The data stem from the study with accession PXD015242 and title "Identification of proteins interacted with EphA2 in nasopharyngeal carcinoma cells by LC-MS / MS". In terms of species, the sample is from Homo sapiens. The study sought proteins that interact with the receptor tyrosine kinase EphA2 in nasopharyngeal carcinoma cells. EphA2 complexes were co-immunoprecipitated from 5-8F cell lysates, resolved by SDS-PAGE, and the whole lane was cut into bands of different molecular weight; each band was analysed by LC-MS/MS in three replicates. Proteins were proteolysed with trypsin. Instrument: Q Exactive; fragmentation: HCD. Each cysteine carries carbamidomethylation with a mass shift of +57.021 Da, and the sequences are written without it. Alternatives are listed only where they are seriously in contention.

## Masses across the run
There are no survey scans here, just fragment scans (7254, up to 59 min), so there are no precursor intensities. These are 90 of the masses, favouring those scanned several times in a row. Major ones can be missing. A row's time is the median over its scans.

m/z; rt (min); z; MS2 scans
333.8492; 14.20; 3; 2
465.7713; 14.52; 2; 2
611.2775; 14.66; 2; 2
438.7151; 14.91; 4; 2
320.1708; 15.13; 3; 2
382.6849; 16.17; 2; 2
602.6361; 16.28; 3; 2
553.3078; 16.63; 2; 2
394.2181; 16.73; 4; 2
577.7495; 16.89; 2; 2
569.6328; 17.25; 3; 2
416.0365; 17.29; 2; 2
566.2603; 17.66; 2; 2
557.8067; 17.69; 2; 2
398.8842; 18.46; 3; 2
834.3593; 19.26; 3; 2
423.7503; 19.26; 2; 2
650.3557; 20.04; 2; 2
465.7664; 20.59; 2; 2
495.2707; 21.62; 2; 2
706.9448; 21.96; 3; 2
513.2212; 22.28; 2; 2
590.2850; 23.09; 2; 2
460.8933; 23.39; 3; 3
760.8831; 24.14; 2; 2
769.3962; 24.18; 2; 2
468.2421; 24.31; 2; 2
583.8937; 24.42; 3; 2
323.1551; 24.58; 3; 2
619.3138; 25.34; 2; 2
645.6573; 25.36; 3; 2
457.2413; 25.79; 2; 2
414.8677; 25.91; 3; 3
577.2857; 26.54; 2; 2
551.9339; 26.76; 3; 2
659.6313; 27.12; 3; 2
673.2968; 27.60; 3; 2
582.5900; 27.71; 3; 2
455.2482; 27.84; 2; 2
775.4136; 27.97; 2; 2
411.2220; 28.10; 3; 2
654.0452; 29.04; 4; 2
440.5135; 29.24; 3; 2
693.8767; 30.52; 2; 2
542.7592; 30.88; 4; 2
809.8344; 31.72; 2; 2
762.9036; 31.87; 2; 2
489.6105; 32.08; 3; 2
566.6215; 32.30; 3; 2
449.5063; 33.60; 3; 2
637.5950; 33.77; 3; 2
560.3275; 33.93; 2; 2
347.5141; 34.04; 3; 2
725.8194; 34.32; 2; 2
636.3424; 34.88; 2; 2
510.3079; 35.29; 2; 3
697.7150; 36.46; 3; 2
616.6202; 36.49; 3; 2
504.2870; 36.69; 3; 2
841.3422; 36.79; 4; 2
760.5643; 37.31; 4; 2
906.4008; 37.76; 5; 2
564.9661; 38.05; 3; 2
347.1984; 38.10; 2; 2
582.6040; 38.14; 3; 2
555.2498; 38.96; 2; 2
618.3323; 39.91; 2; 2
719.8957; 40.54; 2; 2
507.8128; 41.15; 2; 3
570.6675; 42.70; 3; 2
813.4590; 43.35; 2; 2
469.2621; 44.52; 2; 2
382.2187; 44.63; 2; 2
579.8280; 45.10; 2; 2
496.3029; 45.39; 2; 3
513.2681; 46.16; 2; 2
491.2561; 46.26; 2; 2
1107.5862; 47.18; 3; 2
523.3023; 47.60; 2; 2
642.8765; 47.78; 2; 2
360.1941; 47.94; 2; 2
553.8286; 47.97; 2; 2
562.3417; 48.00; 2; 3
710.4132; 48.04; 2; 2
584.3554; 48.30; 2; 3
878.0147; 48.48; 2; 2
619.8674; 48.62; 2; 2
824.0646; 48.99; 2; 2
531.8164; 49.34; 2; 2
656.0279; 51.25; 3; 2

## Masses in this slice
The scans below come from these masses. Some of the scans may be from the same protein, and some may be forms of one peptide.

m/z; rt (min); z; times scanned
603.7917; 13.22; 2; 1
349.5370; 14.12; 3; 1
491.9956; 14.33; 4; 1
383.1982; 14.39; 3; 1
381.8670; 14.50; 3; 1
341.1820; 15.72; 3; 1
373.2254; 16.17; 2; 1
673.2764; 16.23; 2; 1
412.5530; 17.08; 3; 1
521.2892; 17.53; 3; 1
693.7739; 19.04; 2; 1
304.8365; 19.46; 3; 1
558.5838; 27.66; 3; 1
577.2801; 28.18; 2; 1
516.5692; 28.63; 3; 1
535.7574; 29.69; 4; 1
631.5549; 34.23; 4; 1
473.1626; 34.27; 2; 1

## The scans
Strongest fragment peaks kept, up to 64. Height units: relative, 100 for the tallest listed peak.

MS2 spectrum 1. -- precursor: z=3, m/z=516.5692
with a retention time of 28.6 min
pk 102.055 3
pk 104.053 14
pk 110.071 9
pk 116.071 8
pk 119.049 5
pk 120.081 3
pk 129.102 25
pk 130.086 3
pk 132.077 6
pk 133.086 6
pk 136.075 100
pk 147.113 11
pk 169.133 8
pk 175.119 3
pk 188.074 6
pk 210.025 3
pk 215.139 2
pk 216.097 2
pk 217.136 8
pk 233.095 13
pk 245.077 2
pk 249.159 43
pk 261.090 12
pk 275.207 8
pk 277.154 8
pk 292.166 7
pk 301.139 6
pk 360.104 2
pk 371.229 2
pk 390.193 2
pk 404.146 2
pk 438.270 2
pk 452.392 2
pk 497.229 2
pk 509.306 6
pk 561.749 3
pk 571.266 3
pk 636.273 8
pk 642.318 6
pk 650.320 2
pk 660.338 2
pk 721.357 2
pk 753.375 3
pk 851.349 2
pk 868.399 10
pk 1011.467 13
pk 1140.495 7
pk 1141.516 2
ID: YLMEE[Methyl]DEDAYKK [0.80]; alternatively YLME[Methyl]EDEDAYKK [0.05]
The doubt is over which residue is modified.
Ion assignments (first sequence):
y1	147.113
y2	275.207
y3	438.270
y4	509.306
y6	753.375
y7	868.399
y8	1011.467
y9	1140.495
y10²⁺	636.273
b2	277.154
y1-H2O	129.102
y1-NH3	130.086
y8-H2O²⁺	497.229
y9-H2O²⁺	561.749
a2	249.159
int ME-CO	233.095
int DE	245.077
int ME	261.090
int YK	292.166
int DED	360.104
int MEE[Methyl]	404.146
imm. E	102.055
imm. M	104.053
imm. Y	136.075

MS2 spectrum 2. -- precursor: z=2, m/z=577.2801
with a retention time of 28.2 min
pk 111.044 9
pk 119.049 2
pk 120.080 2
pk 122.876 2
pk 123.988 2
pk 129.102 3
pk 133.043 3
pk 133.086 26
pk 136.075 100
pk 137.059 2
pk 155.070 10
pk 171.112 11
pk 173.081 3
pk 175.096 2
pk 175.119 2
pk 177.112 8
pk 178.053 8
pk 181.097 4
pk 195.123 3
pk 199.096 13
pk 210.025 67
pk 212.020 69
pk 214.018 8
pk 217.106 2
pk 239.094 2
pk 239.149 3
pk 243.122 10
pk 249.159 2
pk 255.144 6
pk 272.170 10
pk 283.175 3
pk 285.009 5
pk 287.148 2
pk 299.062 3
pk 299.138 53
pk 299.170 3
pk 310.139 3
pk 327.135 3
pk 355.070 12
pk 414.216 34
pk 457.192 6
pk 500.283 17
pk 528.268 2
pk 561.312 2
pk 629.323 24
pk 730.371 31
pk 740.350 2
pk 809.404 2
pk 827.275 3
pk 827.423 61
ID: no confident match

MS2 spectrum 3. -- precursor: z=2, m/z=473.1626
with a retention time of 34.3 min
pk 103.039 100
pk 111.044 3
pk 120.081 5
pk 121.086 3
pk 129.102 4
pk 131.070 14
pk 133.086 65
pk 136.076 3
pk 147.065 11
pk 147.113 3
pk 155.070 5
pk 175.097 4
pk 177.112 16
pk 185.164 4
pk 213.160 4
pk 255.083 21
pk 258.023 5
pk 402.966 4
ID: not identified

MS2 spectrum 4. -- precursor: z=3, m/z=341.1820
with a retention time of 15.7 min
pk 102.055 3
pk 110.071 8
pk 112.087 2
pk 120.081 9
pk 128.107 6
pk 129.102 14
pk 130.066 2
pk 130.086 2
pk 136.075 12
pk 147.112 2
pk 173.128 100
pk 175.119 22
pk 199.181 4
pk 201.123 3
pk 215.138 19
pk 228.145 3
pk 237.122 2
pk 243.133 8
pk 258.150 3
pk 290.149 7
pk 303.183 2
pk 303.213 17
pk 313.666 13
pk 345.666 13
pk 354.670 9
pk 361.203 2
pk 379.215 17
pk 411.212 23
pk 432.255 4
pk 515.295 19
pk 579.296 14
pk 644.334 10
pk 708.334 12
ID: SLLEM[Oxidation]EKR [0.99]
Ion assignments:
y1	175.119
y2	303.213
y3	432.255
y4	579.296
y4²⁺	290.149
y5	708.334
y5²⁺	354.670
y6²⁺	411.212
b2	201.123
y4-CH4SO	515.295
y4-CH4SO²⁺	258.150
y5-CH4SO	644.334
y5-H2O²⁺	345.666
y6-CH4SO²⁺	379.215
a2	173.128
int LE-CO	215.138
int LE	243.133
imm. E	102.055
imm. R-NH3	112.087

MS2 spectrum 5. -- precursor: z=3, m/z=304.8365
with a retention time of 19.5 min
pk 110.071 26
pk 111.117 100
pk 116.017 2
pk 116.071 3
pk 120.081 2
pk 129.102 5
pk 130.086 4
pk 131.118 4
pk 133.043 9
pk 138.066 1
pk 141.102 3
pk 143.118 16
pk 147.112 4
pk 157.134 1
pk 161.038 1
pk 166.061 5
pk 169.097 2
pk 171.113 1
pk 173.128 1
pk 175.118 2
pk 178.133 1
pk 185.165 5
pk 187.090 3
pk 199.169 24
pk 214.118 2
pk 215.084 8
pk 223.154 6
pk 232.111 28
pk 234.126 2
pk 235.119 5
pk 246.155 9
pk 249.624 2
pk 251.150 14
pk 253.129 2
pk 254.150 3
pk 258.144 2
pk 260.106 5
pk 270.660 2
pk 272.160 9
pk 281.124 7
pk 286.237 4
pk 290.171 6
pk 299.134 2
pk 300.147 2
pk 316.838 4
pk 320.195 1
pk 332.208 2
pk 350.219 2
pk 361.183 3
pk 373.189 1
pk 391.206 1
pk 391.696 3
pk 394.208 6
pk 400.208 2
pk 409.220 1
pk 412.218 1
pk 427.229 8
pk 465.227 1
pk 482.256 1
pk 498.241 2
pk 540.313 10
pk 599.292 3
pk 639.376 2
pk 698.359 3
ID: LCVLHE[Methyl]K [0.90]
Ion assignments:
y1	147.112
y2	290.171
y3	427.229
y3²⁺	214.118
y4	540.313
y4²⁺	270.660
y5	639.376
y5²⁺	320.195
y6²⁺	400.208
b3	373.189
y1-H2O	129.102
y1-NH3	130.086
y2-H2O	272.160
y3-H2O	409.220
y6-H2O²⁺	391.206
y6-NH3²⁺	391.696
int VLH	350.219
int LHE[Methyl]	394.208
imm. H	110.071
imm. C(cam)	133.043

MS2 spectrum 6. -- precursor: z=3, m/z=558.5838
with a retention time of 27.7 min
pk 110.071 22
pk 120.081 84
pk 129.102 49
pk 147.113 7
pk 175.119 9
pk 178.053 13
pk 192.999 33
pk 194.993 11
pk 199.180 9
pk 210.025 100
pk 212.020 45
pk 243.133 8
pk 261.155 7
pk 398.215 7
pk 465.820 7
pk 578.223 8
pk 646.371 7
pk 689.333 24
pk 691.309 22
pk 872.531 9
ID: KSDCSLFM[Oxidation]FGSHNK [0.90]
Ion assignments:
y1	147.113
y2	261.155
y3	398.215
y6	689.333
b5	578.223
b6	691.309
y1-H2O	129.102
imm. H	110.071
imm. F	120.081

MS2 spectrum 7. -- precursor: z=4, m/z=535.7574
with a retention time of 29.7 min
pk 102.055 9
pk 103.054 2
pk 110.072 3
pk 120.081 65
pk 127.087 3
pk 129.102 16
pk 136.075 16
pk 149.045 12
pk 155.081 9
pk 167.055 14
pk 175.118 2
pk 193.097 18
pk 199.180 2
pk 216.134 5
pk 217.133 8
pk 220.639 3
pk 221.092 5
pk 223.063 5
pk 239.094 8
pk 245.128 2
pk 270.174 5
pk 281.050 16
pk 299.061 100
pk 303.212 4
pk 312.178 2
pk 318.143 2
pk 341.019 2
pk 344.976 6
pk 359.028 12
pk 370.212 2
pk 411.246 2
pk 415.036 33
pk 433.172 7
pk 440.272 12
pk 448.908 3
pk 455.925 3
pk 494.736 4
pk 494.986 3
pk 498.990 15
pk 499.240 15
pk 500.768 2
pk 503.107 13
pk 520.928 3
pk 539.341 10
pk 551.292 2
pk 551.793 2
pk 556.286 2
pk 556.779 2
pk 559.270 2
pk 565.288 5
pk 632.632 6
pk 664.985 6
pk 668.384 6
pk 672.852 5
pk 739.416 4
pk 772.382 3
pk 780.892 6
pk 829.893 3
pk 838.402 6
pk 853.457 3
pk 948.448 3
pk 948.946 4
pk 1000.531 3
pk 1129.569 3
ID: FPGYDSESKEFNAEVHRK [0.99]
Ion assignments:
y2	303.212
y3	440.272
y3²⁺	220.639
y4	539.341
y4²⁺	270.174
y5	668.384
y6	739.416
y6²⁺	370.212
y7	853.457
y8	1000.531
y8²⁺	500.768
y9	1129.569
y9²⁺	565.288
y11²⁺	672.852
y11³⁺	448.908
y13²⁺	780.892
y13³⁺	520.928
y14²⁺	838.402
y14³⁺	559.270
y16²⁺	948.448
y16³⁺	632.632
y17³⁺	664.985
y17⁴⁺	498.990
b2	245.128
y1-H2O	129.102
y9-H2O²⁺	556.286
y9-NH3²⁺	556.779
y13-NH3²⁺	772.382
y14-NH3²⁺	829.893
a2	217.133
int PGY	318.143
int PGYD	433.172
imm. E	102.055
imm. H	110.072
imm. F	120.081
imm. Y	136.075
y17⁴⁺+i	499.240
y16²⁺+i	948.946

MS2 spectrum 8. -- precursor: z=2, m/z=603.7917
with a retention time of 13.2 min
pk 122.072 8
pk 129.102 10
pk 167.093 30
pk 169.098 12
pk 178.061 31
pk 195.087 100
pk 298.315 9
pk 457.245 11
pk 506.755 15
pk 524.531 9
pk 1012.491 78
ID: HGFDLLTEM[Oxidation]K [0.55]; alternatively GHFDLLTEM[Oxidation]K [0.05]
The peaks leave doubt about the order of one residue pair.
Ion assignments (first sequence):
y8	1012.491
y8²⁺	506.755
b2	195.087
y1-H2O	129.102
a2	167.093

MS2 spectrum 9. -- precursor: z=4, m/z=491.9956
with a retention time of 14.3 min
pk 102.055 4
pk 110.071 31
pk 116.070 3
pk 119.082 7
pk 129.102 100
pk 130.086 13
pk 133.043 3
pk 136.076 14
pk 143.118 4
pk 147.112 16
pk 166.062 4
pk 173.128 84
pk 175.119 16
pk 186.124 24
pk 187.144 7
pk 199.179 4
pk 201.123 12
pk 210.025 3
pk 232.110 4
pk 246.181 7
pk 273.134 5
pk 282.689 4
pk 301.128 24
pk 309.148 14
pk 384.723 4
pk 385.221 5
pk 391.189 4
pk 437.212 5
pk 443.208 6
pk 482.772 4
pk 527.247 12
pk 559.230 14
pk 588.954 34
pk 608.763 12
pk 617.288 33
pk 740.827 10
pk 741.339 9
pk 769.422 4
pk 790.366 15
ID: SLGKVGTRCCTKPESER [0.90]
Ion assignments:
y1	175.119
y3	391.189
y5	617.288
y5²⁺	309.148
y12²⁺	740.827
y13²⁺	790.366
y13³⁺	527.247
y15³⁺	588.954
b2	201.123
a2	173.128
int GK	186.124
imm. E	102.055
imm. C(cam)	133.043

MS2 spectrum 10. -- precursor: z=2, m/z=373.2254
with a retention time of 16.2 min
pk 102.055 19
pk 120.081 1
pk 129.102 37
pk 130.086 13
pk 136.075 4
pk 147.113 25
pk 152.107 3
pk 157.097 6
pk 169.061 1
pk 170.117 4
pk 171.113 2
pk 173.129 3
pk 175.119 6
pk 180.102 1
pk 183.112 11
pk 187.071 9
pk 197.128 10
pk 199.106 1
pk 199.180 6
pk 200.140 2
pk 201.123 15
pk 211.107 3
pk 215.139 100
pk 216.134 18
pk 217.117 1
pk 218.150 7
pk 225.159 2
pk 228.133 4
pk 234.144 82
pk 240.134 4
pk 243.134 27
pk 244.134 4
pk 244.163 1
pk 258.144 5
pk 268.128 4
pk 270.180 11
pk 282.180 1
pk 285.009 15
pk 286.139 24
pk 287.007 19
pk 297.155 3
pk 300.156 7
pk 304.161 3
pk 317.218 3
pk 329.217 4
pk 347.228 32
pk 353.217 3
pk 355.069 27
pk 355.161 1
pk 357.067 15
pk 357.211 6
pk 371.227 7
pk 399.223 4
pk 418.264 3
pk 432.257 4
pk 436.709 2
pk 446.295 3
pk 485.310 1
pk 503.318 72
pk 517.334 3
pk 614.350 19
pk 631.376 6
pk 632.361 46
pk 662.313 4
ID: LEGVISK [0.98]
Ion assignments:
y1	147.113
y2	234.144
y3	347.228
y4	446.295
y5	503.318
y6	632.361
b2	243.134
b3	300.156
b4	399.223
y1-H2O	129.102
y1-NH3	130.086
y2-H2O	216.134
y2-NH3	217.117
y3-H2O	329.217
y5-H2O	485.310
y6-H2O	614.350
a2	215.139
a4	371.227
int GV	157.097
int EG-H2O	169.061
int IS-CO	173.129
int IS-H2O	183.112
int EG	187.071
int IS	201.123
int EGV-H2O	268.128
int GVI	270.180
int EGV	286.139
int GVIS	357.211
imm. E	102.055

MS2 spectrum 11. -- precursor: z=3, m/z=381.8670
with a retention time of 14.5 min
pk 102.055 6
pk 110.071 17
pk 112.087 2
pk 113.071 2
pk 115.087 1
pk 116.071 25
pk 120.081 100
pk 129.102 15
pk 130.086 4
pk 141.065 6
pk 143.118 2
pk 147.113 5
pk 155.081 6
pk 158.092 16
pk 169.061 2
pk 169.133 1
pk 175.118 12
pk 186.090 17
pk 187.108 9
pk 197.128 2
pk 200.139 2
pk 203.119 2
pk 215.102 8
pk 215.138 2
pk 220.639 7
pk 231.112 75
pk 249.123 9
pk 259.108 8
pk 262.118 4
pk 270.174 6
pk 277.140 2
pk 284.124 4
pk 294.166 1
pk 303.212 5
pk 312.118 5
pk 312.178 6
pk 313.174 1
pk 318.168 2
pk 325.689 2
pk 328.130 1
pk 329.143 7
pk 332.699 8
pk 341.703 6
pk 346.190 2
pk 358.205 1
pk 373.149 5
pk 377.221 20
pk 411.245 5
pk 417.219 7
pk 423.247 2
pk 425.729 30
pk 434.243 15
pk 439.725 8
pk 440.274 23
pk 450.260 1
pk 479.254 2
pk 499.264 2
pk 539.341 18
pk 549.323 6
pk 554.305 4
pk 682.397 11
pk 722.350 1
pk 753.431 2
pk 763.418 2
Against scan 7, the neutral mass is about 996.42 Da lighter. Recurring here: that scan's y2, y3, y3²⁺, y4 and y4²⁺.
ID: EFNAE[Methyl]VHRK [0.90]
Ion assignments:
y1	147.113
y2	303.212
y3	440.274
y3²⁺	220.639
y4	539.341
y4²⁺	270.174
y5	682.397
y5²⁺	341.703
y6	753.431
y6²⁺	377.221
y7²⁺	434.243
y1-H2O	129.102
y1-NH3	130.086
y3-NH3	423.247
y5-H2O²⁺	332.699
y7-NH3²⁺	425.729
y8-NH3²⁺	499.264
b2-H2O	259.108
b3-H2O	373.149
a1	102.055
a2	249.123
int AE[Methyl]-CO	187.108
int AE[Methyl]	215.102
int FN	262.118
int HR	294.166
int NAE[Methyl]	329.143
imm. H	110.071
imm. R-NH3	112.087
imm. F	120.081

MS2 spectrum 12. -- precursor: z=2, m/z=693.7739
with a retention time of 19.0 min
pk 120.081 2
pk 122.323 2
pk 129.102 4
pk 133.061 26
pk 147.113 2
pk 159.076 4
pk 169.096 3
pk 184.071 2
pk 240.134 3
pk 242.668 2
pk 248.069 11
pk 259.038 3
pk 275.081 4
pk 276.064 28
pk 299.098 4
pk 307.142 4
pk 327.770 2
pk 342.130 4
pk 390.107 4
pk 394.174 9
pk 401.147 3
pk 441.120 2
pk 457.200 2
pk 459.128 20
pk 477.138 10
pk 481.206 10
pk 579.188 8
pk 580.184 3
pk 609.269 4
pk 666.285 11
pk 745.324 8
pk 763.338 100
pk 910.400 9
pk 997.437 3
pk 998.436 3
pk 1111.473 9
ID: DCNSFPGGASSCK [0.99]
Ion assignments:
y1	147.113
y2	307.142
y3	394.174
y4	481.206
y6	609.269
y7	666.285
y8	763.338
y9	910.400
y10	997.437
y11	1111.473
b2	276.064
b3	390.107
b4	477.138
y1-H2O	129.102
y8-H2O	745.324
b4-H2O	459.128
a2	248.069
int AS	159.076
int CN	275.081
int PGGASS	457.200
imm. F	120.081
y10+i	998.436

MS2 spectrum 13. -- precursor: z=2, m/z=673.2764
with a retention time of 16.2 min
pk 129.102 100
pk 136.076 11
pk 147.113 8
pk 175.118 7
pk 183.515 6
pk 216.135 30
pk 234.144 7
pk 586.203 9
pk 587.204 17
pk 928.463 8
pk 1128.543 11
ID: KSYQCNECEK [0.60]
Ion assignments:
y1	147.113
b2	216.135
y1-H2O	129.102
imm. Y	136.076

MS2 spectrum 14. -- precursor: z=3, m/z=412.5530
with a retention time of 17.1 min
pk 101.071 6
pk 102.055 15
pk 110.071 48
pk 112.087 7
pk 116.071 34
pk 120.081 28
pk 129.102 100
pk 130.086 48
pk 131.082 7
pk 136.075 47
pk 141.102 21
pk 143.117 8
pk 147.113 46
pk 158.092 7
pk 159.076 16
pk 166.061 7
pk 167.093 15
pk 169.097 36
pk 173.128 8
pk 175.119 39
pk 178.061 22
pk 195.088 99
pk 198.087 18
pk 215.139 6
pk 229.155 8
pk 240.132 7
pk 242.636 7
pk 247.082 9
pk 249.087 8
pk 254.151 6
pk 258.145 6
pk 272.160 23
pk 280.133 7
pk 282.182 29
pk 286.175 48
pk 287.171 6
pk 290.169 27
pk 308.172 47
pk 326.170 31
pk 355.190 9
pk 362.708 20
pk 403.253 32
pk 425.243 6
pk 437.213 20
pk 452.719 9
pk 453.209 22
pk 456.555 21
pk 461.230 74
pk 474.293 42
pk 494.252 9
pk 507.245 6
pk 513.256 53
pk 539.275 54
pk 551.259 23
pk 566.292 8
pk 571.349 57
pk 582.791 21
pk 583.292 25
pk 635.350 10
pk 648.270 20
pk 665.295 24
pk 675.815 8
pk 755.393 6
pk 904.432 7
ID: GHLENNPALE[Methyl]K [0.90]
Ion assignments:
y1	147.113
y2	290.169
y3	403.253
y4	474.293
y5	571.349
y5²⁺	286.175
b2	195.088
b3	308.172
b4	437.213
b5	551.259
b6	665.295
y1-H2O	129.102
y1-NH3	130.086
y2-H2O	272.160
b6-NH3	648.270
a2	167.093
int PA-CO	141.102
int PA	169.097
int PAL	282.182
imm. E	102.055
imm. H	110.071

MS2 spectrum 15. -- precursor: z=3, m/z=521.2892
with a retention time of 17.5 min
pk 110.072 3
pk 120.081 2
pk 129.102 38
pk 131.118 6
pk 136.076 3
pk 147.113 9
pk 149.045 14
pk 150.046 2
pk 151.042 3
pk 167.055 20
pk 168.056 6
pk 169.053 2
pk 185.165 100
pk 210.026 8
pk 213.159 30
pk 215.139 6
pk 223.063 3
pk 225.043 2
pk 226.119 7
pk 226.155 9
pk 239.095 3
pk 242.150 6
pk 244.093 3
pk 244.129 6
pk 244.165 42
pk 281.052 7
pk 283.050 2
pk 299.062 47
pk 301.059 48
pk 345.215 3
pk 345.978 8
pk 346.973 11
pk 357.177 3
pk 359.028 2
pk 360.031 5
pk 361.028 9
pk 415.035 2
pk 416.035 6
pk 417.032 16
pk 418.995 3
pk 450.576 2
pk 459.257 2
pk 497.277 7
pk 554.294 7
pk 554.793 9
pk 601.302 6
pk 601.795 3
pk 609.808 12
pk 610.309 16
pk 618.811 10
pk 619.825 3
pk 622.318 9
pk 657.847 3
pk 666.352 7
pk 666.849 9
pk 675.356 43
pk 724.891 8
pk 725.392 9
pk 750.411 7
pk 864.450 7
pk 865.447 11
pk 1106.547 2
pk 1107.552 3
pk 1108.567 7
ID: LVIQDKN[Deamidated]KYNTPK [0.90]
Ion assignments:
y1	147.113
y2	244.165
y3	345.215
y4	459.257
y5	622.318
y6	750.411
y7	865.447
y8²⁺	497.277
y9	1108.567
y9²⁺	554.793
y10²⁺	618.811
y11²⁺	675.356
y11³⁺	450.576
y12²⁺	724.891
b2	213.159
y1-H2O	129.102
y2-H2O	226.155
y10-H2O²⁺	609.808
y10-NH3²⁺	610.309
y11-H2O²⁺	666.352
y11-NH3²⁺	666.849
a2	185.165
int IQ	242.150
int QD	244.093
int DK	244.129
int IQD	357.177
imm. Y	136.076
y12²⁺+i	725.392

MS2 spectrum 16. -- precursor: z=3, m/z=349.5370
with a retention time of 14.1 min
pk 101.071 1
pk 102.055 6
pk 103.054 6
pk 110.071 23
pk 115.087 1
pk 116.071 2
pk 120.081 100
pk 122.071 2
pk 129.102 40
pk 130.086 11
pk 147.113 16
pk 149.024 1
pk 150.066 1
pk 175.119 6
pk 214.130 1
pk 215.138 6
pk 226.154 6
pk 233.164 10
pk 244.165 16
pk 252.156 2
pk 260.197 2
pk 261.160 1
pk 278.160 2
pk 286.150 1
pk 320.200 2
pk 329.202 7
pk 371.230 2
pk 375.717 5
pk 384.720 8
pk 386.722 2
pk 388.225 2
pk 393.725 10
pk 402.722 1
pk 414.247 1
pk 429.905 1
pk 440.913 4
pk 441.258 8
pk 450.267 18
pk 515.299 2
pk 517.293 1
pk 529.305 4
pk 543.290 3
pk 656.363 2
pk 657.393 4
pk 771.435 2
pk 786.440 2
ID: FLEKREPK [0.99]
Ion assignments:
y1	147.113
y2	244.165
y4	529.305
y5	657.393
y5²⁺	329.202
y6	786.440
y6²⁺	393.725
y7²⁺	450.267
b2	261.160
y1-H2O	129.102
y1-NH3	130.086
y2-H2O	226.154
y5-H2O²⁺	320.200
y6-H2O²⁺	384.720
y7-H2O²⁺	441.258
a2	233.164
int RE	286.150
int LEK	371.230
int EKR	414.247
imm. E	102.055
imm. F	120.081

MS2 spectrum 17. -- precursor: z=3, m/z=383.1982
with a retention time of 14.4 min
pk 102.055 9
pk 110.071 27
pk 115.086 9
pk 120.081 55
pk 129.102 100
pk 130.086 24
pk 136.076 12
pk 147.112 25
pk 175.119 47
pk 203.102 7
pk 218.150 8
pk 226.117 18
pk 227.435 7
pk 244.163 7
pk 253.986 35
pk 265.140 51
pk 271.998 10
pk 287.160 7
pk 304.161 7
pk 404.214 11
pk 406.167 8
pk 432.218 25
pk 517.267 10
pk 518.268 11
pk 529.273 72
ID: KNAGFTPQER [0.99]
Ion assignments:
y1	175.119
y2	304.161
y3	432.218
y4	529.273
y4²⁺	265.140
b5	518.268
b2-NH3	226.117
imm. E	102.055
imm. F	120.081

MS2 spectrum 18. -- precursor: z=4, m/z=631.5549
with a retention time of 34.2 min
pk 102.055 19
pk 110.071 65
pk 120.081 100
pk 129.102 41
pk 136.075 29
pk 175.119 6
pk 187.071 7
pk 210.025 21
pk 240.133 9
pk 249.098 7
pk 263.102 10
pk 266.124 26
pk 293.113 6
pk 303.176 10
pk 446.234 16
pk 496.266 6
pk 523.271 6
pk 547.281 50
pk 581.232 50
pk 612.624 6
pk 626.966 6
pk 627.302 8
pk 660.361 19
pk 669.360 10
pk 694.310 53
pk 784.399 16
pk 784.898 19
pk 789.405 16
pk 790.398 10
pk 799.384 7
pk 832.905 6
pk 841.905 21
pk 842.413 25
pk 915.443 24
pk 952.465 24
ID: HQEGEIFDTEKEKYEITE[Methyl]QR [0.90]
Ion assignments:
y1	175.119
y2	303.176
y3	446.234
y4	547.281
y5	660.361
y6	789.405
y7	952.465
y10²⁺	669.360
y12²⁺	784.399
y12³⁺	523.271
y13²⁺	841.905
y14²⁺	915.443
b2	266.124
b5	581.232
b6	694.310
y13-H2O²⁺	832.905
b2-NH3	249.098
precursor-NH3⁴⁺	627.302
int EG	187.071
int FD	263.102
int YE	293.113
imm. E	102.055
imm. H	110.071
imm. F	120.081
imm. Y	136.075
y12²⁺+i	784.898
y13²⁺+i	842.413

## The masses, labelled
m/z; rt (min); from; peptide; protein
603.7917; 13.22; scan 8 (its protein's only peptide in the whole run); HGFDLLTEM[Oxidation]K (uncertain); SMG1, if the peptide is right (rests on one peptide)
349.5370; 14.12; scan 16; FLEKREPK; RPF2
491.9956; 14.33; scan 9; SLGKVGTRCCTKPESER; ALB of Bos taurus, a contaminant
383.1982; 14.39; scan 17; KNAGFTPQER; APEX1
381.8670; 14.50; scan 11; EFNAE[Methyl]VHRK; RPL5
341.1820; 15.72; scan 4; SLLEM[Oxidation]EKR; PPP1R12A
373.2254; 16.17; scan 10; LEGVISK; EPHA2 (or a close relative)
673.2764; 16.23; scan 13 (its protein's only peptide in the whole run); KSYQCNECEK (uncertain); ZIM3, if the peptide is right (rests on one peptide)
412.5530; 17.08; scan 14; GHLENNPALE[Methyl]K; RPLP0 (or a close relative)
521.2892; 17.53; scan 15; LVIQDKN[Deamidated]KYNTPK; RPL5
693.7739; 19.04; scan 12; DCNSFPGGASSCK; EPHA2
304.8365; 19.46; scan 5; LCVLHE[Methyl]K; ALB of Bos taurus, a contaminant
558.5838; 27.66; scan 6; KSDCSLFM[Oxidation]FGSHNK; RPF2
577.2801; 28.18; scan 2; unknown; -
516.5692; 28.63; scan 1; YLMEE[Methyl]DEDAYKK (site uncertain); RPL5
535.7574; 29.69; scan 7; FPGYDSESKEFNAEVHRK; RPL5
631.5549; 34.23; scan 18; HQEGEIFDTEKEKYEITE[Methyl]QR; RPL6
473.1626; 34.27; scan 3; unknown; -

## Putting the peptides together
- Scans 1, 7, 11 and 15: 4 peptides of Large ribosomal subunit protein uL18 (RPL5, P46777). These scans cover residues 36-48, 180-197 and 210-221 of its 297 residues.
- Scans 5 and 9: 2 peptides of Albumin (ALB, P02769, Bos taurus), a common contaminant. These scans cover residues 452-468 and 483-489 of its 607 residues.
- Scans 6 and 16: 2 peptides of Ribosome production factor 2 homolog (RPF2, Q9H7B2). These scans cover residues 18-25 and 84-97 of its 306 residues.
- Scans 10 and 12: 2 peptides of Ephrin type-A receptor 2 (EPHA2, P29317). These scans cover residues 104-116 and 678-684 of its 976 residues. 1 of the peptides could also come from a close relative.